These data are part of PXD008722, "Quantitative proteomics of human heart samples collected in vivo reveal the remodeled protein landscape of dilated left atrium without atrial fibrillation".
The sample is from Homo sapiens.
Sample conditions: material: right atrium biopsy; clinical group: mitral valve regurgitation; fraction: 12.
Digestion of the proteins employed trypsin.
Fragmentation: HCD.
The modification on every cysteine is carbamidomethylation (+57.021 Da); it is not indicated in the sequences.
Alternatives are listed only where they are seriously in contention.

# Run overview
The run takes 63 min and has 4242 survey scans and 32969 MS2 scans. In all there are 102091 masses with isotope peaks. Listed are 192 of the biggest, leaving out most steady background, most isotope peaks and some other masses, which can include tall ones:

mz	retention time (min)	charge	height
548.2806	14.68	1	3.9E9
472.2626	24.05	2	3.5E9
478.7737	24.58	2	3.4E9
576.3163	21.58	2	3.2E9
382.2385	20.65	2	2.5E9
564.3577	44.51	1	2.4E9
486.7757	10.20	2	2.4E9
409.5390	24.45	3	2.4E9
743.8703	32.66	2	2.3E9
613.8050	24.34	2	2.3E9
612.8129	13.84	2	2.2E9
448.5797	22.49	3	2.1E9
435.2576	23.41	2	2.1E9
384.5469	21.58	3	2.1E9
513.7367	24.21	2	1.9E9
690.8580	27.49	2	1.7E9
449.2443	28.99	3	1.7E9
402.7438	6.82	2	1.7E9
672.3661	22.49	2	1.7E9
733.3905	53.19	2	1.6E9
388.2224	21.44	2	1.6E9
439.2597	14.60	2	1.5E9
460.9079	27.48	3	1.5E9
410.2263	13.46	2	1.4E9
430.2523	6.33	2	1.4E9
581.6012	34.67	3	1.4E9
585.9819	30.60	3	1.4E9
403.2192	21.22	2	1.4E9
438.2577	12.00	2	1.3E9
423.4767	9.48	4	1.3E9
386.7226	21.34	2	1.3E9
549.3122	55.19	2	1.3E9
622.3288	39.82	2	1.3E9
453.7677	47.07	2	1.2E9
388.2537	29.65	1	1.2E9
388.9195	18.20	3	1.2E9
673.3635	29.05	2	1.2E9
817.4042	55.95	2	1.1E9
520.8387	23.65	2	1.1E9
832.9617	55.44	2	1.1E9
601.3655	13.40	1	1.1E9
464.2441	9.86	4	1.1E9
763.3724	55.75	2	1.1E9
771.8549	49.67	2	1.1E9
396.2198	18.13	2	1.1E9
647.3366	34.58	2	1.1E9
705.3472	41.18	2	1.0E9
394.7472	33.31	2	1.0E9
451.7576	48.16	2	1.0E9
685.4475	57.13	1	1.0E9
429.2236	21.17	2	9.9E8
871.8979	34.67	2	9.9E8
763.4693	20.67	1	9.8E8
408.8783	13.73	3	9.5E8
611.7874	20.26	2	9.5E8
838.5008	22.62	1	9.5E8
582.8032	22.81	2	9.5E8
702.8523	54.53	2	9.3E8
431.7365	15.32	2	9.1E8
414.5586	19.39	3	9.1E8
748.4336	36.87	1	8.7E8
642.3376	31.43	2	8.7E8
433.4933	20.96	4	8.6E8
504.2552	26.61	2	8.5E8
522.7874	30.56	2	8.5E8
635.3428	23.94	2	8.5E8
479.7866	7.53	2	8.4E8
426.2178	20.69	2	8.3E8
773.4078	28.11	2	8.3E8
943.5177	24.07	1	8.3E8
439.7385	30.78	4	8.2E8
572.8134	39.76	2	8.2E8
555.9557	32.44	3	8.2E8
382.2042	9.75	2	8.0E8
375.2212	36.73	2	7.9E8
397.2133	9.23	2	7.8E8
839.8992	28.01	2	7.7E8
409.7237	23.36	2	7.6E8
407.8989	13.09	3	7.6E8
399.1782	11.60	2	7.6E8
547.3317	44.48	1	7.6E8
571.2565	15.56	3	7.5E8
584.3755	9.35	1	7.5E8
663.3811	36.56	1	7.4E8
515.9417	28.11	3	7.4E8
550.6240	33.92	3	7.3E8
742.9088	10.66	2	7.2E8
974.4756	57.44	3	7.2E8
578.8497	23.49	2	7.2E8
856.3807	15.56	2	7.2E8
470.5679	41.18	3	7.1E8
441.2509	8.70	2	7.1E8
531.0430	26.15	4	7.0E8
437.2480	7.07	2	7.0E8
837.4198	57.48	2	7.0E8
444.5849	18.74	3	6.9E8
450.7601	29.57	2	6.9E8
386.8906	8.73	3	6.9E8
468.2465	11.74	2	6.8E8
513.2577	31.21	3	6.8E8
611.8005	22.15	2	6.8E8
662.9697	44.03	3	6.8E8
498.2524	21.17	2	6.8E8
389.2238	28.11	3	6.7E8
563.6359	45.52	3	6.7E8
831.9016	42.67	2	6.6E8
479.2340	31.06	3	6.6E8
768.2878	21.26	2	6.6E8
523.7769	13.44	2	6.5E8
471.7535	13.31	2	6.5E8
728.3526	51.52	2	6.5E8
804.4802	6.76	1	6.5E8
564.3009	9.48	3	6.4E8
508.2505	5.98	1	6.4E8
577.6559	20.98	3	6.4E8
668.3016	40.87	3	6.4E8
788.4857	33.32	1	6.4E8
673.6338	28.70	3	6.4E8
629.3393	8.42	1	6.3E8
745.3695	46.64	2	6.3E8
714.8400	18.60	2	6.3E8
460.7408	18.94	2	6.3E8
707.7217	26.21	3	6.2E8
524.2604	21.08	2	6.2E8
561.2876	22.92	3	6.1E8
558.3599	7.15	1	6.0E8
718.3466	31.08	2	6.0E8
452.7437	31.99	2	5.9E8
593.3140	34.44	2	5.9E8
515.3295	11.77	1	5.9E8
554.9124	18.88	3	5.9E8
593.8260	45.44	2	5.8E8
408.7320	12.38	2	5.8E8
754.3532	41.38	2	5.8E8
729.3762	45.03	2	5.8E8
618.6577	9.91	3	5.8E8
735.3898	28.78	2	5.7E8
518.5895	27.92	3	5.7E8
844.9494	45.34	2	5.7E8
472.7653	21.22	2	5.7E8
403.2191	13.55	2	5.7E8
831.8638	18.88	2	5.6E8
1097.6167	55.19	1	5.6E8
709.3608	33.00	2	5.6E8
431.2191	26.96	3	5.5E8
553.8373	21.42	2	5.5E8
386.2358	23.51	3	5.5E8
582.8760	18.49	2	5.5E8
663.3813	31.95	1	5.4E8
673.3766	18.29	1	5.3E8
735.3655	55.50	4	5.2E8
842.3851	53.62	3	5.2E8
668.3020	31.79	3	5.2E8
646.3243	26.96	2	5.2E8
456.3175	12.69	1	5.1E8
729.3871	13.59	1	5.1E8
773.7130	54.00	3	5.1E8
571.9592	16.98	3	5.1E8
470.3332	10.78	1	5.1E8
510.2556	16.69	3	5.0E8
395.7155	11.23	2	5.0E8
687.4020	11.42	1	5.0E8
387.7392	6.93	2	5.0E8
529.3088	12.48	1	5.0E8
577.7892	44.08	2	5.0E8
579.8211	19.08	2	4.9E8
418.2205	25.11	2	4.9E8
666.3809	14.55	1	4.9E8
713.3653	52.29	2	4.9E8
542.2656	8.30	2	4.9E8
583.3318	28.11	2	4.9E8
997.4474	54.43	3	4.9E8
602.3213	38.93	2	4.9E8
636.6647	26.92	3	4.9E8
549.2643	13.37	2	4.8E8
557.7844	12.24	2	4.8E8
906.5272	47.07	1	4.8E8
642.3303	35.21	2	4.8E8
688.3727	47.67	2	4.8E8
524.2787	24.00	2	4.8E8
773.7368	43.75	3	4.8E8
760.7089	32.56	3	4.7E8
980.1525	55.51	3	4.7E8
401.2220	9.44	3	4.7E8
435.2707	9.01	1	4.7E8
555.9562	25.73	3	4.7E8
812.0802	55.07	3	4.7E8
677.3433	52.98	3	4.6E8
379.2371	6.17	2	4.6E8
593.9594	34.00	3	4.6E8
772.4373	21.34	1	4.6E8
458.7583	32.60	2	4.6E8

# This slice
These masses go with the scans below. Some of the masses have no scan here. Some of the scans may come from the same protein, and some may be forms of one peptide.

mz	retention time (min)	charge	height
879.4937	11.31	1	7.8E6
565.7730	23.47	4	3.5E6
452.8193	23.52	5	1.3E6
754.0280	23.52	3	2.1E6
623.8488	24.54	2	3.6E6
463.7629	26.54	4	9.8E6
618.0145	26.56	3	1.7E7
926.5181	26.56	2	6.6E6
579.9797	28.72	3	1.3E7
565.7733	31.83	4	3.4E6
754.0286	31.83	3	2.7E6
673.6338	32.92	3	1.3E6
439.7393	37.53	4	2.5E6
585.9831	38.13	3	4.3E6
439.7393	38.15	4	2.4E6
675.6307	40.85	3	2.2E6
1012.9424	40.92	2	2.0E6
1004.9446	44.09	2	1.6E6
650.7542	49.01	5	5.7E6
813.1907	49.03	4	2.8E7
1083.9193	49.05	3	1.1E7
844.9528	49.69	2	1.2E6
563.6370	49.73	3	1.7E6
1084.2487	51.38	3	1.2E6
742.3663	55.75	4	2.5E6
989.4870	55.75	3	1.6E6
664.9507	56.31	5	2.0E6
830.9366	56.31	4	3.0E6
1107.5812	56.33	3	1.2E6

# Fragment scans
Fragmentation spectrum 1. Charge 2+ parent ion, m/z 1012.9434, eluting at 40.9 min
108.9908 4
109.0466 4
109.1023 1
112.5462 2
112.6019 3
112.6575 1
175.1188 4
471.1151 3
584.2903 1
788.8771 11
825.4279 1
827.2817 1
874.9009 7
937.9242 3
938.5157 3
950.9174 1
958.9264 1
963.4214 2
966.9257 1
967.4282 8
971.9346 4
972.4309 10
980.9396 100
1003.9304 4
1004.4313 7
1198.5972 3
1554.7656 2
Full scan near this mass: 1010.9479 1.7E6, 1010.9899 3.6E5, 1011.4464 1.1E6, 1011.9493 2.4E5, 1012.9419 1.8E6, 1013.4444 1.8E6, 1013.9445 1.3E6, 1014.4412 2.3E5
Proposed peptide: M(ox)EGDLNEMEIQLSHANR + a sodium ion in place of a proton (+21.982 Da) (site open) (tentative)
Peak labels:
y1	175.1188
b4	471.1151
y5	584.2903
y7	825.4279
b7	827.2817
y15++	874.9009
y8	938.5157
parent-CH4SO++	980.9396
parent-H2O++	1003.9304
parent-NH3++	1004.4313
y10	1198.5972
y13	1554.7656

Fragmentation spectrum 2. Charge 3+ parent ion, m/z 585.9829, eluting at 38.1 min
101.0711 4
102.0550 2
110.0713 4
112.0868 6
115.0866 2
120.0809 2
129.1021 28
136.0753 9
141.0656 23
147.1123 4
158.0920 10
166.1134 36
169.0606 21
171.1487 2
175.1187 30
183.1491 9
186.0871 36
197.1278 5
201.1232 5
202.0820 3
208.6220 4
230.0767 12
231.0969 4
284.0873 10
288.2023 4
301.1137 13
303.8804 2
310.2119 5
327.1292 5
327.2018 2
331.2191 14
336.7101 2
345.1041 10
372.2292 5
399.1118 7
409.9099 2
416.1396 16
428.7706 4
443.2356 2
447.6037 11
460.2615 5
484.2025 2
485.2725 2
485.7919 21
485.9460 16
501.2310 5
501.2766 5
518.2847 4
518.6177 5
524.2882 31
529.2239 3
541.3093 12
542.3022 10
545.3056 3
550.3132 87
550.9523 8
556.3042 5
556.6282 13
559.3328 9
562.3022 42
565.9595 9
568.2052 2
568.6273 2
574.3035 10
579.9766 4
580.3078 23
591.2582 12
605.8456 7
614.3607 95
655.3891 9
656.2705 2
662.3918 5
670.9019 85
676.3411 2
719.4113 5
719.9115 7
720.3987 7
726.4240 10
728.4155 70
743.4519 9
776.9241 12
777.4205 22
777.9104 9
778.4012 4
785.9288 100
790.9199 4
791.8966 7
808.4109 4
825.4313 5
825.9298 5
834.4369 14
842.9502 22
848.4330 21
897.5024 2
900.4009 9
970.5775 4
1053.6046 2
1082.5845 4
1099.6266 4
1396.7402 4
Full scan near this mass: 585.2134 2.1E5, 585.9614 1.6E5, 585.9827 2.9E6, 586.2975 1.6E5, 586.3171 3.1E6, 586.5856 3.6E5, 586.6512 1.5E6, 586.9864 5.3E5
Proposed peptide: ANDDLKENIAIVERR (confident)
Peak labels:
imm E	102.0550
imm R-NH3	112.0868
a2	158.0920
y2++	166.1134
b2-NH3	169.0606
y1	175.1187
b2	186.0871
ND-CO internal	202.0820
ND internal	230.0767
b3-NH3	284.0873
b3	301.1137
y2	331.2191
y5++	336.7101
NDD internal	345.1041
y6++	372.2292
b4-NH3	399.1118
b4	416.1396
y7++	428.7706
y3-NH3	443.2356
y3	460.2615
LKEN internal	485.2725
y8++	485.7919
y12+++	485.9460
a5	501.2310
y13+++	524.2882
b5	529.2239
y9-H2O++	541.3093
y4-NH3	542.3022
y9++	550.3132
y4	559.3328
y14+++	562.3022
parent-H2O+++	579.9766
parent-NH3+++	580.3078
y10-NH3++	605.8456
y10++	614.3607
y5-NH3	655.3891
y11-NH3++	662.3918
y11++	670.9019
y12-H2O++	719.4113
y12-H2O++ isotope	719.9115
y6-NH3	726.4240
y12++	728.4155
y6	743.4519
y13-H2O++	776.9241
y13-NH3++	777.4205
y13++	785.9288
y14-NH3++	834.4369
y14++	842.9502
b8	900.4009
y8	970.5775
y9-NH3	1082.5845
y9	1099.6266

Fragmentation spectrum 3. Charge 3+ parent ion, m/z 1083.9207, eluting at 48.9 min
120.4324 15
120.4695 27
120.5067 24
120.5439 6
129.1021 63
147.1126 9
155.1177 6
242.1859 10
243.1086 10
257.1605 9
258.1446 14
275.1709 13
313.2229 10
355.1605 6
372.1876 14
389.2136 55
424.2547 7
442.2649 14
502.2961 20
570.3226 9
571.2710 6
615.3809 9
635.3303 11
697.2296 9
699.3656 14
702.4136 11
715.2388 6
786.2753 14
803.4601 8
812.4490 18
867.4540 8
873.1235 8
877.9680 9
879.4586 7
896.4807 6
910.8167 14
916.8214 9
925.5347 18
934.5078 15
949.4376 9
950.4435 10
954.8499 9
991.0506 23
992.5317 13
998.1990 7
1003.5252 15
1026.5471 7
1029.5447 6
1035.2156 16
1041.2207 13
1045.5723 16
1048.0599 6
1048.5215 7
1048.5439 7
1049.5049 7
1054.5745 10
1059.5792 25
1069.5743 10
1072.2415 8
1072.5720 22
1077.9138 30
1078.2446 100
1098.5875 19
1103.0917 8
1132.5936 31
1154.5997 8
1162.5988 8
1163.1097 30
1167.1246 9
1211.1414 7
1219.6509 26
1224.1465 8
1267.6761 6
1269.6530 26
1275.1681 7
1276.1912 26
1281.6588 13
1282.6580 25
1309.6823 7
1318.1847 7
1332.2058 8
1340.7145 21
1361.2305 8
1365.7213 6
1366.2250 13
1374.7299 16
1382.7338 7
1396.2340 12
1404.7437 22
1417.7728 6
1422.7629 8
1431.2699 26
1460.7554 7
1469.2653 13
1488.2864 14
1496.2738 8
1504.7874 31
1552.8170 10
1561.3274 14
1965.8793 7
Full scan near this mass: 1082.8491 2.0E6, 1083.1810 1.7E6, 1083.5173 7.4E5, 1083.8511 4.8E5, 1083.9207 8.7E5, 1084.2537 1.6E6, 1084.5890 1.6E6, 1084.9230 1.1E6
Proposed peptide: KLAEQELIETSERVQLLHSQNTSLINQK (confident)
Peak labels:
y1-H2O	129.1021
y1	147.1126
b2	242.1859
QN internal	243.1086
y2-H2O	257.1605
y2-NH3	258.1446
y2	275.1709
b3	313.2229
y3-NH3	372.1876
y3	389.2136
b4-H2O	424.2547
b4	442.2649
y4	502.2961
b5	570.3226
y5	615.3809
y11++	635.3303
b6	699.3656
y6	702.4136
y7	803.4601
b7	812.4490
b15++	877.9680
b8	925.5347
b16++	934.5078
b17++	991.0506
y26+++	1003.5252
y27+++	1041.2207
y18++	1048.0599
b9	1054.5745
b18++	1059.5792
parent-H2O+++	1077.9138
parent-NH3+++	1078.2446
y19++	1098.5875
b19++	1103.0917
y10	1132.5936
y20-NH3++	1154.5997
y20++	1163.1097
b20++	1167.1246
y21-NH3++	1211.1414
y21++	1219.6509
b21++	1224.1465
y22-NH3++	1267.6761
y11	1269.6530
y22++	1276.1912
b23-NH3++	1309.6823
b23++	1318.1847
y23-NH3++	1332.2058
y23++	1340.7145
y12-NH3	1365.7213
b24-NH3++	1366.2250
b24++	1374.7299
y12	1382.7338
y24-NH3++	1396.2340
y24++	1404.7437
b25-NH3++	1422.7629
b25++	1431.2699
y25-NH3++	1460.7554
y25++	1469.2653
b26++	1488.2864
y26-NH3++	1496.2738
y26++	1504.7874
y27-NH3++	1552.8170
y27++	1561.3274

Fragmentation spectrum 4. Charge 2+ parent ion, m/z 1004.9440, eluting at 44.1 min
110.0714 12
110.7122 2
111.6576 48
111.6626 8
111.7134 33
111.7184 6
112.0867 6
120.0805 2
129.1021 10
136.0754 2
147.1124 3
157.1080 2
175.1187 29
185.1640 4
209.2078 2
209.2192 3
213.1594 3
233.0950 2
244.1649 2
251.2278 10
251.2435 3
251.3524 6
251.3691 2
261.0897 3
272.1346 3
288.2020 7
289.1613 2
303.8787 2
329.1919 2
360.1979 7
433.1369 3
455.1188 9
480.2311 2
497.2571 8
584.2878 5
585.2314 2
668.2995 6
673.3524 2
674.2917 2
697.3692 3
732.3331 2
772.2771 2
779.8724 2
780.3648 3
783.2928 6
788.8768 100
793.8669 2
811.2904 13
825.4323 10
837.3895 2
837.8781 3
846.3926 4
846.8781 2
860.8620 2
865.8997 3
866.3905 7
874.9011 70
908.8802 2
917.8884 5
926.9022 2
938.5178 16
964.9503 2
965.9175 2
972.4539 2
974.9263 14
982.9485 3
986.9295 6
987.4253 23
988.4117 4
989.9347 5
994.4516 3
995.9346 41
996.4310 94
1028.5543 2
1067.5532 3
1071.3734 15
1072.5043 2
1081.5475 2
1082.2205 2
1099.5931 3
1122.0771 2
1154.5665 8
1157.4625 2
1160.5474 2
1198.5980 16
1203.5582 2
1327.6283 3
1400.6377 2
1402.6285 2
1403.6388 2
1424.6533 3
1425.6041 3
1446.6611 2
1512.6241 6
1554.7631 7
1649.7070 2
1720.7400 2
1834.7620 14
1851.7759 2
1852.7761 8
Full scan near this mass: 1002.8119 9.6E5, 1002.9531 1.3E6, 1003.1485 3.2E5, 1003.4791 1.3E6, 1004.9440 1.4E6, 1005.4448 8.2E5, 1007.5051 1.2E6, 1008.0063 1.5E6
Proposed peptide: MEGDLNEMEIQLSHANR, carrying a sodium ion in place of a proton (+21.982 Da) at an undetermined site (fairly confident)
Peak labels:
imm H	110.0714
imm R-NH3	112.0867
y1-H2O	157.1080
y1	175.1187
a2	233.0950
b2	261.0897
y2-NH3	272.1346
y2	289.1613
y3	360.1979
b4	455.1188
y4-NH3	480.2311
y4	497.2571
y5	584.2878
y6	697.3692
a7	783.2928
b7	811.2904
y7	825.4323
y14-H2O++	837.3895
y14-NH3++	837.8781
y14++	846.3926
b15++	860.8620
y15-H2O++	865.8997
y15-NH3++	866.3905
y15++	874.9011
b16-H2O++	908.8802
b16++	917.8884
y8	938.5178
parent-H2O++	995.9346
parent-NH3++	996.4310
y9	1067.5532
b9	1071.3734
y10	1198.5980
y11	1327.6283
y12-NH3	1424.6533
b12	1425.6041
b13	1512.6241
y13	1554.7631
b14	1649.7070
b15	1720.7400
b16	1834.7620

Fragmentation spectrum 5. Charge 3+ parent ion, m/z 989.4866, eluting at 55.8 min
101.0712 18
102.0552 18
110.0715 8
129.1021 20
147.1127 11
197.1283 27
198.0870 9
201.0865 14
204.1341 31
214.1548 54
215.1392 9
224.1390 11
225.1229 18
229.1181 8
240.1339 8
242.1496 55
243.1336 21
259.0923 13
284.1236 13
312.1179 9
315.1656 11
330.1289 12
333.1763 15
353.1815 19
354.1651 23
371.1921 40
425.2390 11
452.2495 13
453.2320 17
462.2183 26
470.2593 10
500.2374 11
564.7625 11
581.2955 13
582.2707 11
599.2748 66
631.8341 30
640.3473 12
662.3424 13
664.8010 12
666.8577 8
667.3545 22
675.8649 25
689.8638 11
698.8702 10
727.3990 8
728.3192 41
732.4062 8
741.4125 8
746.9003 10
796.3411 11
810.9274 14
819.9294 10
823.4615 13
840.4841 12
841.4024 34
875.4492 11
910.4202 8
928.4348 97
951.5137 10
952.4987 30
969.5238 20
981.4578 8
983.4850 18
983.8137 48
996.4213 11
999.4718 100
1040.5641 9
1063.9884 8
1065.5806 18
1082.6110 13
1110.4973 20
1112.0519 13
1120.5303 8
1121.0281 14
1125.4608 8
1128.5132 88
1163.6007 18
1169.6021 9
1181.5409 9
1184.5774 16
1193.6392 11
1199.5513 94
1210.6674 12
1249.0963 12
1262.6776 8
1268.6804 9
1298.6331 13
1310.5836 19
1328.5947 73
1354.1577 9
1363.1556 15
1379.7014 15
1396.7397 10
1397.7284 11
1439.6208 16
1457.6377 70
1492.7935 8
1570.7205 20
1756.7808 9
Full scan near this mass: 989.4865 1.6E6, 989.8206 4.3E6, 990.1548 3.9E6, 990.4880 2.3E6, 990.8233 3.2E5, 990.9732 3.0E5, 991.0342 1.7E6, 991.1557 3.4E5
Proposed peptide: QLEVEKLELQS(fo)ALEEAEASLEHEEGK (fairly confident)
Peak labels:
a1	101.0712
imm E	102.0552
imm H	110.0715
y1-H2O	129.1021
y1	147.1127
EA internal	201.0865
y2	204.1341
a2	214.1548
LE-CO internal	215.1392
b2-H2O	224.1390
b2-NH3	225.1229
EV internal	229.1181
b2	242.1496
LE internal	243.1336
EE internal	259.0923
EEA-H2O internal	312.1179
y3-H2O	315.1656
EEA internal	330.1289
y3	333.1763
b3-H2O	353.1815
b3-NH3	354.1651
b3	371.1921
b4-H2O	452.2495
b4-NH3	453.2320
y4	462.2183
b4	470.2593
y9++	500.2374
y10++	564.7625
b5-H2O	581.2955
b5-NH3	582.2707
y5	599.2748
y12++	664.8010
b12-H2O++	689.8638
b12++	698.8702
b6	727.3990
y6	728.3192
b13-NH3++	746.9003
b14-H2O++	810.9274
b14++	819.9294
b7-NH3	823.4615
b7	840.4841
y7	841.4024
b15-H2O++	875.4492
y8-H2O	910.4202
y8	928.4348
b8-H2O	951.5137
b8-NH3	952.4987
b8	969.5238
y9-H2O	981.4578
parent-H2O+++	983.4850
parent-NH3+++	983.8137
y9	999.4718
y19++	1063.9884
b9-NH3	1065.5806
b9	1082.6110
y10-H2O	1110.4973
y20++	1120.5303
y20++ isotope	1121.0281
y10	1128.5132
y11-H2O	1181.5409
b10-NH3	1193.6392
y11	1199.5513
b10	1210.6674
y22++	1249.0963
y23++	1298.6331
y12-H2O	1310.5836
y12	1328.5947
y24-H2O++	1354.1577
y24++	1363.1556
b12-NH3	1379.7014
b12	1396.7397
y13-H2O	1439.6208
y13	1457.6377
b13-NH3	1492.7935
y14	1570.7205
y16	1756.7808

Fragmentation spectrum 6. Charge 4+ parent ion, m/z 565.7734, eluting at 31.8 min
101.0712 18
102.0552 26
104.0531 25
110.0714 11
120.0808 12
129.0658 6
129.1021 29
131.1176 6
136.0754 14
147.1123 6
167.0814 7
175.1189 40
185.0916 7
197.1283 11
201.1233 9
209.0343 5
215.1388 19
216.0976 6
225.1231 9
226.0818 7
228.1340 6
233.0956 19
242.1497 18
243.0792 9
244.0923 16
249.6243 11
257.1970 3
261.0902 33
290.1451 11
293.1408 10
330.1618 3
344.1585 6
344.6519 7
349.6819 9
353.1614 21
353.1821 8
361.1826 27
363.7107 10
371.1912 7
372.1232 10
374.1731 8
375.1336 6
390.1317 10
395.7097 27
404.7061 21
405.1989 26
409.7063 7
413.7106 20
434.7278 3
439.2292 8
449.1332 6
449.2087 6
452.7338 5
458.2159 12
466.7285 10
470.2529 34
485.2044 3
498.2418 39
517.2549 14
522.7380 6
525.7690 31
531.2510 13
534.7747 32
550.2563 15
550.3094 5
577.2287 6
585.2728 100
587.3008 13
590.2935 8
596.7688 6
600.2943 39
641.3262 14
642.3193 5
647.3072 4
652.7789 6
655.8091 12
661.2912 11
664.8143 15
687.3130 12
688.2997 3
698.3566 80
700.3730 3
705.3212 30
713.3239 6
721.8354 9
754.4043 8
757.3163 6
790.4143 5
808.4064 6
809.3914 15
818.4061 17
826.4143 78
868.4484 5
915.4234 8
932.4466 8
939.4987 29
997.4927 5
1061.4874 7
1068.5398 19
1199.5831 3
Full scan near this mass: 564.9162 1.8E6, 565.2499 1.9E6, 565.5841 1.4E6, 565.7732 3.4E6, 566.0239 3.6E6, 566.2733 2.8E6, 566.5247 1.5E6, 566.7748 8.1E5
Proposed peptide: KKM(ox)EGDLNEMEIQLSHAN(deam)R (confident)
Peak labels:
imm Q	101.0712
imm E	102.0552
imm M	104.0531
imm H	110.0714
b2++	129.1021
y1	175.1189
LS internal	201.1233
NE-CO internal	216.0976
NE-H2O internal	226.0818
LN internal	228.1340
EM-CO internal	233.0956
IQ internal	242.1497
EM-H2O internal	243.0792
NE internal	244.0923
y4++	249.6243
b2	257.1970
EM internal	261.0902
y2	290.1451
y5++	293.1408
y3-NH3	344.1585
b6-NH3++	344.6519
y6++	349.6819
b6++	353.1614
EIQ-H2O internal	353.1821
y3	361.1826
EIQ internal	371.1912
EME-H2O internal	372.1232
MEI internal	374.1731
NEM internal	375.1336
EME internal	390.1317
y7-H2O++	404.7061
y7-NH3++	405.1989
b7++	409.7063
y7++	413.7106
M(ox)EGD internal	449.1332
b8-NH3++	458.2159
b8++	466.7285
y8++	470.2529
y4	498.2418
b9-NH3++	522.7380
y9-H2O++	525.7690
b9++	531.2510
y9++	534.7747
y5	585.2728
b5	590.2935
b10++	596.7688
y10++	600.2943
b6-CH4SO	641.3262
b11-NH3++	652.7789
y11-H2O++	655.8091
b11++	661.2912
y11++	664.8143
b6-H2O	687.3130
b6-NH3	688.2997
y6	698.3566
b6	705.3212
y12-NH3++	713.3239
y12++	721.8354
b7-CH4SO	754.4043
a7	790.4143
y7-H2O	808.4064
y7-NH3	809.3914
b7	818.4061
y7	826.4143
b8-CH4SO	868.4484
b8-NH3	915.4234
b8	932.4466
y8	939.4987
b9-CH4SO	997.4927
b9	1061.4874
y9	1068.5398
y10	1199.5831

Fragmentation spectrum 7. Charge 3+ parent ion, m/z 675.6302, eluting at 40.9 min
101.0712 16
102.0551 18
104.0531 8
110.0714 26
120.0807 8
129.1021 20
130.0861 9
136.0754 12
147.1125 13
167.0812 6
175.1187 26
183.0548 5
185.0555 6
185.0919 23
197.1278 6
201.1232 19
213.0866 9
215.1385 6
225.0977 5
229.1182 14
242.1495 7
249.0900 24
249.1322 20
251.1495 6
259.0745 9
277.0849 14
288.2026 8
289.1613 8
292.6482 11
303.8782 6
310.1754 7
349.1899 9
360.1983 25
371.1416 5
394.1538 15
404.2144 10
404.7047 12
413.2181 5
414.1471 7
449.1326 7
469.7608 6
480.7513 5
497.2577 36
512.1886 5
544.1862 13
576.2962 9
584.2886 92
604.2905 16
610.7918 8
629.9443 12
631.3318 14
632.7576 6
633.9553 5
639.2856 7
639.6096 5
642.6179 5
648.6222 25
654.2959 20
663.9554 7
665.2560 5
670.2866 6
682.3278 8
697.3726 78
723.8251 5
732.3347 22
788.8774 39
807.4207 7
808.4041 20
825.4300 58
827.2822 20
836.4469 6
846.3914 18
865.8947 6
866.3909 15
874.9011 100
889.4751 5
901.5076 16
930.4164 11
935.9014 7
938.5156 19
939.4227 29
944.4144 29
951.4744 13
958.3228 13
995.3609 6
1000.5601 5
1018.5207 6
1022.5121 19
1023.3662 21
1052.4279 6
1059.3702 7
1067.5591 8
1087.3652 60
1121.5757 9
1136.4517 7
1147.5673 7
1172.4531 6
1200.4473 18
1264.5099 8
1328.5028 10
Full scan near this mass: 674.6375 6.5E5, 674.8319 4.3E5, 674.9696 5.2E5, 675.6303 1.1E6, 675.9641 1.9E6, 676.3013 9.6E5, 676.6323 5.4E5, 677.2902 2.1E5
Relative to scan 4, the neutral mass is about 16.00 Da heavier. Shared peaks include that scan's y4, y5, y6, y7, y8, y9, y14++ and y15++. Shifted by that mass: scan 4's b2 to 277.0849, b7 to 827.2822, b9 to 1087.3652.
Proposed peptide: M(ox)EGDLNEMEIQLSHANR and a sodium ion in place of a proton (+21.982 Da), position not fixed by the fragments (fairly confident)
Peak labels:
imm Q	101.0712
imm E	102.0551
imm M	104.0531
imm H	110.0714
y1	175.1187
LS internal	201.1232
b2-CH4SO	213.0866
SH internal	225.0977
DL internal	229.1182
IQ internal	242.1495
a2	249.0900
y4++	249.1322
b2-H2O	259.0745
b2	277.0849
y2	289.1613
y5++	292.6482
y6++	349.1899
y3	360.1983
y7-H2O++	404.2144
y7-NH3++	404.7047
y7++	413.2181
b4	449.1326
y8++	469.7608
y4	497.2577
y5	584.2886
parent-CH4SO+++	654.2959
y6	697.3726
y12-NH3++	723.8251
y12++	732.3347
y13++	788.8774
y7-H2O	807.4207
y7-NH3	808.4041
y7	825.4300
b7	827.2822
y14++	846.3914
y15-H2O++	865.8947
y15-NH3++	866.3909
y15++	874.9011
y16-H2O++	930.4164
y8	938.5156
y16++	939.4227
b8	958.3228
b9-CH4SO	1023.3662
a9	1059.3702
y9	1067.5591
b9	1087.3652
b10-CH4SO	1136.4517
a10	1172.4531
b10	1200.4473
b11-CH4SO	1264.5099
b11	1328.5028

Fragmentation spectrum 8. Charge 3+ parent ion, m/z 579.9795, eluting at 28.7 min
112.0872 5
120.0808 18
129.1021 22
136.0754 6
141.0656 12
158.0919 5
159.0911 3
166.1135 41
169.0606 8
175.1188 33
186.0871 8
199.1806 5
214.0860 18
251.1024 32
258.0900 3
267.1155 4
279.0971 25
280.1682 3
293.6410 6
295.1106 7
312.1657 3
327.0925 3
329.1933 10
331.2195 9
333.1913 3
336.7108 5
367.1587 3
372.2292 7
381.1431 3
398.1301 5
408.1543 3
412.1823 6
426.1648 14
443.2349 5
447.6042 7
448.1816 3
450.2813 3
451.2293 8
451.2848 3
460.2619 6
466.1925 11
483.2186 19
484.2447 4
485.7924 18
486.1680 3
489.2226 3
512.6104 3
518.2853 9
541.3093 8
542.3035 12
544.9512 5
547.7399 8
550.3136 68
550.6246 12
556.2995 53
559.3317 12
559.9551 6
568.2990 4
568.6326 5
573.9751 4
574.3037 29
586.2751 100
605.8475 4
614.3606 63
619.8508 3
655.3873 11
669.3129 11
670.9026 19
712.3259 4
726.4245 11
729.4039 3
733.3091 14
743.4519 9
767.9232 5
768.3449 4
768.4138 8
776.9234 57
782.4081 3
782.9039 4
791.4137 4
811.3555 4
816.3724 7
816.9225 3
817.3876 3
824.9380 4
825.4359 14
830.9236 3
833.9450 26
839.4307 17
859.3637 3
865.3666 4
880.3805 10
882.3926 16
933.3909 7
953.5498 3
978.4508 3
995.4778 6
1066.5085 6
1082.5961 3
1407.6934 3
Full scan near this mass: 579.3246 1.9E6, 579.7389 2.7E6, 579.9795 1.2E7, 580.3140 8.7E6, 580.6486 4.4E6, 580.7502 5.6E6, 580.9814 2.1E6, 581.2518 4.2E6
Proposed peptide: AND(-h2o)DLKENIAIVERR (tentative) or ANDD(-h2o)LKENIAIVERR (tentative)
Peak labels (top candidate):
imm R-NH3	112.0872
a2	158.0919
y2++	166.1135
b2-NH3	169.0606
y1	175.1188
b2	186.0871
y4++	280.1682
ND(-h2o)D internal	327.0925
y2	331.2195
y5++	336.7108
y6++	372.2292
b4	398.1301
y3-NH3	443.2349
y3	460.2619
y8++	485.7924
y13+++	518.2853
y9-H2O++	541.3093
y4-NH3	542.3035
y9++	550.3136
y14+++	556.2995
y4	559.3317
parent-H2O+++	573.9751
parent-NH3+++	574.3037
y10-NH3++	605.8475
y10++	614.3606
y5-NH3	655.3873
y11++	670.9026
y6-NH3	726.4245
y6	743.4519
y13-H2O++	767.9232
b7	768.3449
y13-NH3++	768.4138
y13++	776.9234
b14++	782.4081
b14++ isotope	782.9039
y14-H2O++	824.9380
y14-NH3++	825.4359
y14++	833.9450
b8-NH3	865.3666
b8	882.3926
y8-NH3	953.5498
b9-NH3	978.4508
b9	995.4778
b10	1066.5085
y9-NH3	1082.5961

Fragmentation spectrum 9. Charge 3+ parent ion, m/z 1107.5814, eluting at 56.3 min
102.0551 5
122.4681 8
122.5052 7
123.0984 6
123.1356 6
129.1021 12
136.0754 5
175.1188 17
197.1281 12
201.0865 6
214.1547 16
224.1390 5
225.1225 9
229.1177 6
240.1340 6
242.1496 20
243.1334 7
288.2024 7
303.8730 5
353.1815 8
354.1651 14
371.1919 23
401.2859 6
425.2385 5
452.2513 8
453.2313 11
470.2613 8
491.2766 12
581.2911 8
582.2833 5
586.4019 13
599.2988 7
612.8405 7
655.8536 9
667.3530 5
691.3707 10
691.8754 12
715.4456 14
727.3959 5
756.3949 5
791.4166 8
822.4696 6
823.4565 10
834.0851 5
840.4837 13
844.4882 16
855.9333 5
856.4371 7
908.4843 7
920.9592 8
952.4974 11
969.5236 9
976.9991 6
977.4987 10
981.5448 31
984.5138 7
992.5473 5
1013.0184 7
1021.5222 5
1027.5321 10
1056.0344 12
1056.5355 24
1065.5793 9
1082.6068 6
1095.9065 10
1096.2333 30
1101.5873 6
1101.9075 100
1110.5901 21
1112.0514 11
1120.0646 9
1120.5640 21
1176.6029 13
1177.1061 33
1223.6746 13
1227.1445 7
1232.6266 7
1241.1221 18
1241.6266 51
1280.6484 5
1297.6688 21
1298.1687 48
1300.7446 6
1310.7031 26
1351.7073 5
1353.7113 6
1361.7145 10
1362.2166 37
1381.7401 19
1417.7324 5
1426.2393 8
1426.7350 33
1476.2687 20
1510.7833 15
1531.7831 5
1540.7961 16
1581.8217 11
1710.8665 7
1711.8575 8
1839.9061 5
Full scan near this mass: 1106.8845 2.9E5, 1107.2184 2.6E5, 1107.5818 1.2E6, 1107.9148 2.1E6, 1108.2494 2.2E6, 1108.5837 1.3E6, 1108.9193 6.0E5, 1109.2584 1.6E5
Against scan 5, the neutral mass is about 354.28 Da heavier. Shared peaks include that scan's b2, b3, b4, b6, b7, b8 and b9. Shifted by that mass, divided by the ion's charge: scan 5's y19++ to 1241.1221 (y22++ here), y20++ to 1297.6688 (y23++ here), y22++ to 1426.2393 (y25++ here).
Proposed peptide: QLEVEKLELQSALEEAEASLEHEEGKILR (confident)
Peak labels:
imm E	102.0551
y1	175.1188
EA internal	201.0865
a2	214.1547
b2-H2O	224.1390
b2-NH3	225.1225
EV internal	229.1177
b2	242.1496
LE internal	243.1334
y2	288.2024
b3-H2O	353.1815
b3-NH3	354.1651
b3	371.1919
y3	401.2859
b4-H2O	452.2513
b4-NH3	453.2313
b4	470.2613
y8++	491.2766
b5-H2O	581.2911
y5	586.4019
b5	599.2988
y11++	655.8536
y12++	691.3707
y12++ isotope	691.8754
y6	715.4456
b6	727.3959
y14++	791.4166
b7-H2O	822.4696
b7-NH3	823.4565
b7	840.4837
y7	844.4882
y15++	855.9333
y15++ isotope	856.4371
b8-NH3	952.4974
b8	969.5236
y17++	976.9991
y17++ isotope	977.4987
y8	981.5448
y19++	1056.0344
y19++ isotope	1056.5355
b9-NH3	1065.5793
b9	1082.6068
parent-NH3+++	1101.9075
y9	1110.5901
y20++	1120.0646
y20++ isotope	1120.5640
y21++	1176.6029
y21++ isotope	1177.1061
y10	1223.6746
y22++	1241.1221
y22++ isotope	1241.6266
y23++	1297.6688
y23++ isotope	1298.1687
y11	1310.7031
b12-NH3	1351.7073
y24++	1361.7145
y12	1381.7401
y25-NH3++	1417.7324
y25++	1426.2393
y13	1510.7833
y27-NH3++	1531.7831
y14	1581.8217
y15	1710.8665
y15 isotope	1711.8575
y16	1839.9061

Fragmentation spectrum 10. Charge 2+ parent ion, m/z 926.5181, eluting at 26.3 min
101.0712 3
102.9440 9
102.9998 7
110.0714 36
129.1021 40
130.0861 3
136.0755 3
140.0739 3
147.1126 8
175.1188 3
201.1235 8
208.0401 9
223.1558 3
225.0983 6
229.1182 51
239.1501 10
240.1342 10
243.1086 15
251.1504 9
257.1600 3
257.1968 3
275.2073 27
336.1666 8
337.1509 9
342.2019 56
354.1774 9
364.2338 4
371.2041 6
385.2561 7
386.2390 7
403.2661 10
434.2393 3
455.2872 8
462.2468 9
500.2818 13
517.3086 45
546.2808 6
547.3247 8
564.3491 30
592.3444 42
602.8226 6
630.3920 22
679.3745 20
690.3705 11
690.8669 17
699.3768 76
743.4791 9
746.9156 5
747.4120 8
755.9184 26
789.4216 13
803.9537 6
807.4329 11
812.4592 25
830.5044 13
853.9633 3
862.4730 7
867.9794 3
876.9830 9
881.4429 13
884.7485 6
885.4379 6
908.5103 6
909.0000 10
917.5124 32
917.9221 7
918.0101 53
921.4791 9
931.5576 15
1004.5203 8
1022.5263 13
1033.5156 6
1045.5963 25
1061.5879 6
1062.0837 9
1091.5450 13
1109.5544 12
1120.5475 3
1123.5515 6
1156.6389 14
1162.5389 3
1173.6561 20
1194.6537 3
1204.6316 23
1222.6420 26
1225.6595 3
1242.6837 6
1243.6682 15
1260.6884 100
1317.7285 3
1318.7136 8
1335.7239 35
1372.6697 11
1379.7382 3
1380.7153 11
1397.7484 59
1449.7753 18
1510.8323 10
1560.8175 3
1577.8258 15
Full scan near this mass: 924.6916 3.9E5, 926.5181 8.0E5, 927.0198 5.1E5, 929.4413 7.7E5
Proposed peptide: VQ(deam)LLHSQNTSLINQKK (confident)
Peak labels:
imm Q	101.0712
imm H	110.0714
y1-H2O	129.1021
y1-NH3	130.0861
y1	147.1126
a2	201.1235
LH-CO internal	223.1558
HS internal	225.0983
b2	229.1182
QN internal	243.1086
LH internal	251.1504
QK internal	257.1600
y2-H2O	257.1968
y2	275.2073
b3	342.2019
LLH internal	364.2338
NQK internal	371.2041
y3-H2O	385.2561
y3-NH3	386.2390
y3	403.2661
b4	455.2872
y4-NH3	500.2818
y4	517.3086
b10-H2O++	546.2808
a5	564.3491
b5	592.3444
b11-H2O++	602.8226
y5	630.3920
b6	679.3745
y12-H2O++	690.3705
y12-NH3++	690.8669
y12++	699.3768
y6	743.4791
y13-H2O++	746.9156
y13-NH3++	747.4120
y13++	755.9184
b14++	789.4216
y14-NH3++	803.9537
b7	807.4329
y14++	812.4592
y7	830.5044
y15-H2O++	867.9794
y15++	876.9830
parent-H2O++	917.5124
parent-NH3++	918.0101
b8	921.4791
y8	931.5576
b9-H2O	1004.5203
b9	1022.5263
y9	1045.5963
b10-H2O	1091.5450
b10	1109.5544
y10-NH3	1156.6389
y10	1173.6561
a11	1194.6537
b11-H2O	1204.6316
b11	1222.6420
y11-H2O	1242.6837
y11-NH3	1243.6682
y11	1260.6884
b12	1335.7239
y12-H2O	1379.7382
y12-NH3	1380.7153
y12	1397.7484
b13	1449.7753
y13	1510.8323
b14	1577.8258

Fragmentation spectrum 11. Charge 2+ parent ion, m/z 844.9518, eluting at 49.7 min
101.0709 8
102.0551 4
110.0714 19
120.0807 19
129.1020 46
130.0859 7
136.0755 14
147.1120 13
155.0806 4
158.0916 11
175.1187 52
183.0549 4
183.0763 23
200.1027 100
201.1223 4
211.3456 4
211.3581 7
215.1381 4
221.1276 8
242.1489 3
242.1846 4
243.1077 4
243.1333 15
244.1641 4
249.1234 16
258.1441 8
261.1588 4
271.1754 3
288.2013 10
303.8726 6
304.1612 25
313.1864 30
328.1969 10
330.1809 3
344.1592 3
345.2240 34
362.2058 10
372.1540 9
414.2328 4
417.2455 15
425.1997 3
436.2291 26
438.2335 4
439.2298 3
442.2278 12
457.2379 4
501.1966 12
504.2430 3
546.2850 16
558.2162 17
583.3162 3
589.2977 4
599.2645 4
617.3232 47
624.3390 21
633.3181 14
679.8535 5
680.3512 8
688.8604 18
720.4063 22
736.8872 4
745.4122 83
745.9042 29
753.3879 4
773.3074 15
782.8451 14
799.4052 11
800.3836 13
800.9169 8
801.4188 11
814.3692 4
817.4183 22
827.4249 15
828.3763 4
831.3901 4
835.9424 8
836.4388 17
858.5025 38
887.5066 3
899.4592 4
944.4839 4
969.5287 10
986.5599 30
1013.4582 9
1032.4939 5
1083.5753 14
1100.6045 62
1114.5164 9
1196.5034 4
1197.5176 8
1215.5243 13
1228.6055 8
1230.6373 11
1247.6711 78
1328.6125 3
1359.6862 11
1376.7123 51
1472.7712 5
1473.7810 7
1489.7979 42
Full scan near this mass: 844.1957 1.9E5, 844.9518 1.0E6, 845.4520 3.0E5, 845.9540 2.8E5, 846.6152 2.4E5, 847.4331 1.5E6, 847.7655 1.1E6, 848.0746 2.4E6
Proposed peptide: AQLEFNQIKAEIER (confident)
Peak labels:
imm Q	101.0709
imm E	102.0551
imm F	120.0807
y1-NH3	158.0916
y1	175.1187
b2-NH3	183.0763
b2	200.1027
LE-CO internal	215.1381
QL internal	242.1489
IK internal	242.1846
NQ internal	243.1077
LE internal	243.1333
y2	304.1612
b3	313.1864
a4	414.2328
y3	417.2455
b4-NH3	425.1997
b4	442.2278
LEFN internal	504.2430
y4	546.2850
b5	589.2977
y5	617.3232
y10++	624.3390
y11-H2O++	679.8535
y11-NH3++	680.3512
y11++	688.8604
y12-NH3++	736.8872
y6	745.4122
y13-NH3++	800.9169
y13-NH3++ isotope	801.4188
b7-NH3	814.3692
b7	831.3901
parent-H2O++	835.9424
parent-NH3++	836.4388
y7	858.5025
b8	944.4839
y8-NH3	969.5287
y8	986.5599
y9-NH3	1083.5753
y9	1100.6045
y10-NH3	1230.6373
y10	1247.6711
y11-NH3	1359.6862
y11	1376.7123
y12-NH3	1472.7712
y12-NH3 isotope	1473.7810
y12	1489.7979

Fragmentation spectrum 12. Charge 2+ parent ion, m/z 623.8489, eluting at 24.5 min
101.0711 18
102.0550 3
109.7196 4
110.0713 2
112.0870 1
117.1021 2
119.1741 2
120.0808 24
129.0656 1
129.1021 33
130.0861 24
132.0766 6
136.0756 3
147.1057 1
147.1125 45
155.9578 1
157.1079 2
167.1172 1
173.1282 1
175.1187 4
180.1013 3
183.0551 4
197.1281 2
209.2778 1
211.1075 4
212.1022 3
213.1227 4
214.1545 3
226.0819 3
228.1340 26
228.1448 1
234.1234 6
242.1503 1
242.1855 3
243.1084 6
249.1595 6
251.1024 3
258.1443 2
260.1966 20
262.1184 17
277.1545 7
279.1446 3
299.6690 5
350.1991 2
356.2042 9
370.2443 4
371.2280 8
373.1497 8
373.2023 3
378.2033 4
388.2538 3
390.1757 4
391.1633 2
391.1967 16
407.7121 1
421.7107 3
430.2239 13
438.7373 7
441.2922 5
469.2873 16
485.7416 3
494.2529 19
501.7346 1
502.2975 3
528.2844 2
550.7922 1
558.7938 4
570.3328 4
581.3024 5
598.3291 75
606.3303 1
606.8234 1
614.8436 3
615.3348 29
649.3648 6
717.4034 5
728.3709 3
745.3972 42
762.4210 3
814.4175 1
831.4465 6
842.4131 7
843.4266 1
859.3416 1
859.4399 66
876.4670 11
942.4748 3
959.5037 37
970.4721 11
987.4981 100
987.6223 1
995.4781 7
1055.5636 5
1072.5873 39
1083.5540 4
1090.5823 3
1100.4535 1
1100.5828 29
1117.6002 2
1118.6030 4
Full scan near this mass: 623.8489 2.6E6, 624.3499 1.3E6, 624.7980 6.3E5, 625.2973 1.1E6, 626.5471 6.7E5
Proposed peptide: RAQLEFNQIK (confident)
Peak labels:
imm Q	101.0711
imm E	102.0550
imm R-NH3	112.0870
imm F	120.0808
y1-H2O	129.1021
y1-NH3	130.0861
y1	147.1125
QL-CO internal	214.1545
b2	228.1448
FN-CO internal	234.1234
QL internal	242.1503
y2-H2O	242.1855
NQ internal	243.1084
y2	260.1966
FN internal	262.1184
b5++	299.6690
b3	356.2042
y3-H2O	370.2443
y3-NH3	371.2280
EFN-H2O internal	373.1497
b6++	373.2023
y3	388.2538
FNQ internal	390.1757
EFN internal	391.1633
b7-NH3++	421.7107
b7++	430.2239
a4	441.2922
b4	469.2873
b8-NH3++	485.7416
b8++	494.2529
y4	502.2975
b9++	550.7922
a5	570.3328
b5-NH3	581.3024
b5	598.3291
parent-H2O++	614.8436
parent-NH3++	615.3348
y5	649.3648
a6	717.4034
b6-NH3	728.3709
b6	745.3972
a7	831.4465
b7-NH3	842.4131
b7	859.4399
a8	959.5037
b8-NH3	970.4721
b8	987.4981
a9	1072.5873
b9-NH3	1083.5540
y9	1090.5823
b9	1100.5828

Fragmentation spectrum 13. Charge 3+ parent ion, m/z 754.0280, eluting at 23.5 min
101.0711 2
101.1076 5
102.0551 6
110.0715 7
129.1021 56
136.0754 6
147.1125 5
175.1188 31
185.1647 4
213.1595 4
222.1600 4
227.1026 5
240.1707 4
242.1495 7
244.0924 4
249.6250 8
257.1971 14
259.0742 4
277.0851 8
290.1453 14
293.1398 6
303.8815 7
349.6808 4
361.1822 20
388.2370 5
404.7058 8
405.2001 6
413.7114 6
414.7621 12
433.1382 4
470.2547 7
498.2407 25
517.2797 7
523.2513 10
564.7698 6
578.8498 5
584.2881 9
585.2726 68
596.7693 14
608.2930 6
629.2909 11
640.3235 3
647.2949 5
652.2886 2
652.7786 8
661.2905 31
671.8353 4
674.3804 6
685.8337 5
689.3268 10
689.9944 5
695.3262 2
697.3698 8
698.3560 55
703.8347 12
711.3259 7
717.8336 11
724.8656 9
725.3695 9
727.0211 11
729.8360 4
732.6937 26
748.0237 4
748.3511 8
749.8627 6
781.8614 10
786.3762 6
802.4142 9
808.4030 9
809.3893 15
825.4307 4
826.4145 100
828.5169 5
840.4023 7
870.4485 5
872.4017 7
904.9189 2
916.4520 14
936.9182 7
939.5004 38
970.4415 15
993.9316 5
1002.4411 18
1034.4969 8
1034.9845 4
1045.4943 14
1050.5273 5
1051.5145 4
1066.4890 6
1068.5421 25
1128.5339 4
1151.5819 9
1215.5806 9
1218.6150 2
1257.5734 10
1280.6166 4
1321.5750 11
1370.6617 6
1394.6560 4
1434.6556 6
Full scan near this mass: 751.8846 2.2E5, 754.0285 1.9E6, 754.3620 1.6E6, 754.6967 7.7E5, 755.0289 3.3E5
The same neutral mass as scan 6, at another charge, but 8 min earlier. A modification may sit on another residue here, which would move the fragments between the two sites. Recurring here: scan 6's y5++, y6, y6++, y7, y7++, y8, y8++ and y9.
Proposed peptide: KKMEGDLNEM(ox)EIQLSHAN(deam)R (confident)
Peak labels:
imm Q	101.0711
a1	101.1076
imm E	102.0551
imm H	110.0715
b2++	129.1021
y1	175.1188
b2-NH3	240.1707
IQ internal	242.1495
NE internal	244.0924
y4++	249.6250
b2	257.1971
EM(ox)-H2O internal	259.0742
EM(ox) internal	277.0851
y2	290.1453
y5++	293.1398
y6++	349.6808
y3	361.1822
b3	388.2370
y7-H2O++	404.7058
y7-NH3++	405.2001
y7++	413.7114
MEGD internal	433.1382
y8++	470.2547
y4	498.2407
b4	517.2797
b9++	523.2513
y5	585.2726
b10++	596.7693
y10++	608.2930
b11-H2O++	652.2886
b11-NH3++	652.7786
b11++	661.2905
b6	689.3268
y6	698.3560
y18+++	711.3259
b12++	717.8336
y12++	729.8360
parent-CH4SO+++	732.6937
parent-H2O+++	748.0237
parent-NH3+++	748.3511
b13++	781.8614
y13++	786.3762
b7	802.4142
y7-H2O	808.4030
y7-NH3	809.3893
y7	826.4145
y15-CH4SO++	840.4023
y15++	872.4017
y16-CH4SO++	904.9189
b8	916.4520
y16++	936.9182
y8	939.5004
y17-CH4SO++	970.4415
y17-NH3++	993.9316
y17++	1002.4411
y18-CH4SO++	1034.4969
b9	1045.4943
y9-H2O	1050.5273
y9-NH3	1051.5145
y18++	1066.4890
y9	1068.5421
b10-CH4SO	1128.5339
y10-CH4SO	1151.5819
y10	1215.5806
b11-CH4SO	1257.5734
y11-CH4SO	1280.6166
b11	1321.5750
b12-CH4SO	1370.6617
y12-CH4SO	1394.6560
b12	1434.6556

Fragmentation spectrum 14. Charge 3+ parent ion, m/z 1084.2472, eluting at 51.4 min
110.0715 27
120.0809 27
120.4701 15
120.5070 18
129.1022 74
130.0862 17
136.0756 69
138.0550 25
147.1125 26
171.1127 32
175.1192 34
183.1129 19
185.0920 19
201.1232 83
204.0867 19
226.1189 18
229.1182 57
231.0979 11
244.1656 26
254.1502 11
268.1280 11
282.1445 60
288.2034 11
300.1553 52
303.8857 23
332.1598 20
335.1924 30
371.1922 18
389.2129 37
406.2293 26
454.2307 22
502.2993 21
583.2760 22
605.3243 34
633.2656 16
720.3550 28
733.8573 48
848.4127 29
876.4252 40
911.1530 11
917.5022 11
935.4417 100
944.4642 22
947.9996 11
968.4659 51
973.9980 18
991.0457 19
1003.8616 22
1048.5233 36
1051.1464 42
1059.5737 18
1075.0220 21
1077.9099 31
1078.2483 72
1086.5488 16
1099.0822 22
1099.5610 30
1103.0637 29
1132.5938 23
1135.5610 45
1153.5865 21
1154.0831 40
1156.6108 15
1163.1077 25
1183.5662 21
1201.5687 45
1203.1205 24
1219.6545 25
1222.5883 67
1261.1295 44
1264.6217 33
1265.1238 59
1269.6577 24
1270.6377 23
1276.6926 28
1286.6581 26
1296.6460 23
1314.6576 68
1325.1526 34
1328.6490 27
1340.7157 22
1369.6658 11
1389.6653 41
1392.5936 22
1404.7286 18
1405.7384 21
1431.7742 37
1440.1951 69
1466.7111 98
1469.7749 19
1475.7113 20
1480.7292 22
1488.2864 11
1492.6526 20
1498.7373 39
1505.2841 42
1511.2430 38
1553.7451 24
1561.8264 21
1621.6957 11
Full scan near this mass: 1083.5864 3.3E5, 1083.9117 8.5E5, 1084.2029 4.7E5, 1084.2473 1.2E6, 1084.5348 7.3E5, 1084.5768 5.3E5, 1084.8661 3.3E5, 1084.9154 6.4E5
Relative to scan 3, the neutral mass is about 0.98 Da heavier. The peaks in common include scan 3's y1, y3, y4, y10, y11, y20++, y21++ and y23++. Shifted by that mass, divided by the ion's charge: that scan's b25++ to 1431.7742, y25++ to 1469.7749, y26++ to 1505.2841, y26+++ to 1003.8616, y27++ to 1561.8264.
Proposed peptide: KLAEQ(deam)ELIETSERVQLLHSQNTSLINQK (leaning) or KLAEQELIETSERVQLLHSQNTSLINQK via the M+1 peak (doubtful)
Peak labels (top candidate):
imm H	110.0715
y1-H2O	129.1022
y1-NH3	130.0862
y1	147.1125
y3	389.2129
y4	502.2993
y8	917.5022
y26+++	1003.8616
parent-H2O+++	1078.2483
y10	1132.5938
b10	1156.6108
y20++	1163.1077
y21++	1219.6545
y11	1269.6577
y23++	1340.7157
b25++	1431.7742
y25++	1469.7749
y26++	1505.2841
y27++	1561.8264

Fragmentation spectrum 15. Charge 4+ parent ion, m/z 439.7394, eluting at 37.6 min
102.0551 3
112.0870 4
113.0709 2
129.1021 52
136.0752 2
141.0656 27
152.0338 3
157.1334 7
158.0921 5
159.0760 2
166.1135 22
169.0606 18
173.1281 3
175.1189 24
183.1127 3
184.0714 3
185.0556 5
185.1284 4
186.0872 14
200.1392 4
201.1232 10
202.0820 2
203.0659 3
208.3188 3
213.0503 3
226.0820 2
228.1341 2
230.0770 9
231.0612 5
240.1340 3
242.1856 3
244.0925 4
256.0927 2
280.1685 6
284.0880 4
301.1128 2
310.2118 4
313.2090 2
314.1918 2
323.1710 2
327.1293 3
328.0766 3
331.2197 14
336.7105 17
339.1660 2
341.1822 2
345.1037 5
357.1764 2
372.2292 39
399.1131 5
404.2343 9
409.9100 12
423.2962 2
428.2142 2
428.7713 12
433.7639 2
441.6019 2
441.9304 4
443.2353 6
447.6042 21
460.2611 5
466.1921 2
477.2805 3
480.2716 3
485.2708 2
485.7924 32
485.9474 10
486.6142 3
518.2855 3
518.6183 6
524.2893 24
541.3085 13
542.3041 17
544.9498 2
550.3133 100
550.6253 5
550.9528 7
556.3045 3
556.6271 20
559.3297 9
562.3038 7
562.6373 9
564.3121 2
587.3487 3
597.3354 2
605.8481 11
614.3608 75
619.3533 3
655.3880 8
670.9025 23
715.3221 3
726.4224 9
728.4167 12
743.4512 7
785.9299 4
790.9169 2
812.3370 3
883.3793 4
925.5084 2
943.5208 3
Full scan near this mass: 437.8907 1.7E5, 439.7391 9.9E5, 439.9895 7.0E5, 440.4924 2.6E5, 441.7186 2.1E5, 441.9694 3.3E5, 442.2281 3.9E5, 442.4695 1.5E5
The same neutral mass as scan 2, in a different charge state and at about the same time. Recurring here: scan 2's y9++, y10++, y11++, y12++, y12+++, y13++, y13+++ and y14+++.
Proposed peptide: ANDDLKENIAIVERR (confident)
Peak labels:
imm E	102.0551
imm R-NH3	112.0870
IA-CO internal	157.1334
a2	158.0921
y2++	166.1135
b2-NH3	169.0606
y1	175.1189
IA internal	185.1284
b2	186.0872
NI-CO internal	200.1392
ND-CO internal	202.0820
DD-CO internal	203.0659
EN-H2O internal	226.0820
NI internal	228.1341
ND internal	230.0770
DD internal	231.0612
LK internal	242.1856
EN internal	244.0925
y4++	280.1685
b3-NH3	284.0880
b3	301.1128
y2-H2O	313.2090
y2-NH3	314.1918
y2	331.2197
y5++	336.7105
ENI-H2O internal	339.1660
NDD internal	345.1037
ENI internal	357.1764
y6++	372.2292
b4-NH3	399.1131
y10+++	409.9100
ENIA internal	428.2142
y7++	428.7713
y3-NH3	443.2353
y11+++	447.6042
y3	460.2611
y8-NH3++	477.2805
LKEN internal	485.2708
y8++	485.7924
y12+++	485.9474
y13+++	524.2893
y9-H2O++	541.3085
y4-NH3	542.3041
y9++	550.3133
y4	559.3297
y14+++	562.3038
y14+++ isotope	562.6373
y10-NH3++	605.8481
y10++	614.3608
y5-NH3	655.3880
y11++	670.9025
y6-NH3	726.4224
y12++	728.4167
y6	743.4512
y13++	785.9299
b8-NH3	883.3793

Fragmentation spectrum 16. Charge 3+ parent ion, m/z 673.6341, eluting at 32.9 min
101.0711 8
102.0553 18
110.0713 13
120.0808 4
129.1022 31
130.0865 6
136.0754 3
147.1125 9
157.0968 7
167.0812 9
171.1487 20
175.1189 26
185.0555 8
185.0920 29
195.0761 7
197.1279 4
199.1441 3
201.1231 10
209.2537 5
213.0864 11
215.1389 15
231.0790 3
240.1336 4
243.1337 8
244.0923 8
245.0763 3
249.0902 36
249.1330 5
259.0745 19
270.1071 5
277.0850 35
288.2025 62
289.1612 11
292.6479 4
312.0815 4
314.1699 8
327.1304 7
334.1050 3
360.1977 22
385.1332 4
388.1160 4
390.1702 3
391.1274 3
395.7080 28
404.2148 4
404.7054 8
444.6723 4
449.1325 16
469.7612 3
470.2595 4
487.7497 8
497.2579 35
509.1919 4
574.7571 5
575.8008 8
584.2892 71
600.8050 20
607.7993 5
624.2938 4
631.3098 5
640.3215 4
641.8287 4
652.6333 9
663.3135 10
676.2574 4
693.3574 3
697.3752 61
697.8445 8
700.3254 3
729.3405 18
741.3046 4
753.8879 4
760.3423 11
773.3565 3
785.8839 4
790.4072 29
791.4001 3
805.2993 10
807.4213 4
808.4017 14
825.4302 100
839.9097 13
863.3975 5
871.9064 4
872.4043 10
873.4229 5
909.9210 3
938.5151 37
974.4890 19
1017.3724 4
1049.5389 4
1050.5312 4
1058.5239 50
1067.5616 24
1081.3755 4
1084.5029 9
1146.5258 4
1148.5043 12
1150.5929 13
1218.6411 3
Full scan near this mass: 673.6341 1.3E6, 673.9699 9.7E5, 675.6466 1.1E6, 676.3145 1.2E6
Relative to scan 7, this peptide measures about 5.99 Da lighter. Shared peaks include scan 7's y4++, y5, y5++, y6, y7, y8, y8++ and y9. Moved by the same mass, divided by the ion's charge: that scan's b9 to 1081.3755, y12++ to 729.3405, y13++ to 785.8839, y15++ to 871.9064.
Proposed peptide: M(ox)EGDLNEM(ox)EIQLSHANR (confident)
Peak labels:
imm Q	101.0711
imm E	102.0553
imm H	110.0713
y1	175.1189
LS internal	201.1231
b2-CH4SO	213.0864
EI-CO internal	215.1389
EI internal	243.1337
NE internal	244.0923
a2	249.0902
y4++	249.1330
b2-H2O	259.0745
b3-CH4SO	270.1071
b2	277.0850
y2	289.1612
y5++	292.6479
b3	334.1050
y3	360.1977
b4-CH4SO	385.1332
M(ox)EI internal	390.1702
NEM(ox) internal	391.1274
y7-H2O++	404.2148
y7-NH3++	404.7054
b4	449.1325
y8++	469.7612
y8++ isotope	470.2595
y4	497.2579
y10-CH4SO++	575.8008
y5	584.2892
y10++	607.7993
y11-H2O++	663.3135
b6	676.2574
y6	697.3752
y12++	729.3405
b7-CH4SO	741.3046
y13-CH4SO++	753.8879
y13++	785.8839
b7	805.2993
y7-H2O	807.4213
y7-NH3	808.4017
y7	825.4302
y15-CH4SO++	839.9097
y15-NH3++	863.3975
y15++	871.9064
y8	938.5151
y9-H2O	1049.5389
y9-NH3	1050.5312
y9	1067.5616
b9	1081.3755
y10-CH4SO	1150.5929

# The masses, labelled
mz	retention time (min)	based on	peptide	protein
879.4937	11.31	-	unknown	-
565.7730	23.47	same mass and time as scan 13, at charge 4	KKMEGDLNEM(ox)EIQLSHAN(deam)R	MYH6 (or a close relative)
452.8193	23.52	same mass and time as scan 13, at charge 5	KKMEGDLNEM(ox)EIQLSHAN(deam)R	MYH6 (or a close relative)
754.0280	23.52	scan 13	KKMEGDLNEM(ox)EIQLSHAN(deam)R	MYH6 (or a close relative)
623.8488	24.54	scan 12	RAQLEFNQIK	MYH6 (or a close relative)
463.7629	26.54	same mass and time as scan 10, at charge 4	VQ(deam)LLHSQNTSLINQKK	MYH6 (or a close relative)
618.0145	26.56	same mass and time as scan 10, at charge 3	VQ(deam)LLHSQNTSLINQKK	MYH6 (or a close relative)
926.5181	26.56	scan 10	VQ(deam)LLHSQNTSLINQKK	MYH6 (or a close relative)
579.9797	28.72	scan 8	AND(-h2o)DLKENIAIVERR (site uncertain)	MYH6 (or a close relative)
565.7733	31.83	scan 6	KKM(ox)EGDLNEMEIQLSHAN(deam)R	MYH6 (or a close relative)
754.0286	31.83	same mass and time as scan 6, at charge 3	KKM(ox)EGDLNEMEIQLSHAN(deam)R	MYH6 (or a close relative)
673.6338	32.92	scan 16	M(ox)EGDLNEM(ox)EIQLSHANR	MYH6 (or a close relative)
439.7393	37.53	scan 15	ANDDLKENIAIVERR	MYH6 (or a close relative)
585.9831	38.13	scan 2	ANDDLKENIAIVERR	MYH6 (or a close relative)
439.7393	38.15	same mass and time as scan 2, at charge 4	ANDDLKENIAIVERR	MYH6 (or a close relative)
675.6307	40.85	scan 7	M(ox)EGDLNEMEIQLSHANR plus a sodium ion in place of a proton (+21.982 Da), site not determined	MYH6 (or a close relative)
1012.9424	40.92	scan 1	M(ox)EGDLNEMEIQLSHANR + a sodium ion in place of a proton (+21.982 Da) (site open) (only a guess)	MYH6 (or a close relative), if the peptide is right
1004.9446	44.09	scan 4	MEGDLNEMEIQLSHANR with a sodium ion in place of a proton (+21.982 Da) (unlocalised)	MYH6 (or a close relative)
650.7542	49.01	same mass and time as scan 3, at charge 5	KLAEQELIETSERVQLLHSQNTSLINQK	MYH6 (or a close relative)
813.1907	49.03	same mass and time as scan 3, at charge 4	KLAEQELIETSERVQLLHSQNTSLINQK	MYH6 (or a close relative)
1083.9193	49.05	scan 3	KLAEQELIETSERVQLLHSQNTSLINQK	MYH6 (or a close relative)
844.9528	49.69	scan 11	AQLEFNQIKAEIER	MYH6 (or a close relative)
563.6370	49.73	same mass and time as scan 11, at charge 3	AQLEFNQIKAEIER	MYH6 (or a close relative)
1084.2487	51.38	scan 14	KLAEQ(deam)ELIETSERVQLLHSQNTSLINQK (uncertain)	MYH6 (or a close relative), if the peptide is right
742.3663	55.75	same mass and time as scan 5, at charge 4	QLEVEKLELQS(fo)ALEEAEASLEHEEGK	MYH6
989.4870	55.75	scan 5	QLEVEKLELQS(fo)ALEEAEASLEHEEGK	MYH6
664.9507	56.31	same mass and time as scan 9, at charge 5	QLEVEKLELQSALEEAEASLEHEEGKILR	MYH6
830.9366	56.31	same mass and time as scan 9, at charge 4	QLEVEKLELQSALEEAEASLEHEEGKILR	MYH6
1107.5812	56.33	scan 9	QLEVEKLELQSALEEAEASLEHEEGKILR	MYH6

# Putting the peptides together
- Scans 2, 3, 4, 5, 6, 7, 8, 9, 10, 11, 12, 13, 15 and 16: 9 peptides of Myosin-6 (MYH6, P13533). These scans cover residues 1534-1576, 1618-1636, 1665-1679 and 1702-1730 of its 1939 residues. 7 of the peptides could also come from a close relative. Scans 1 and 14 may belong here too.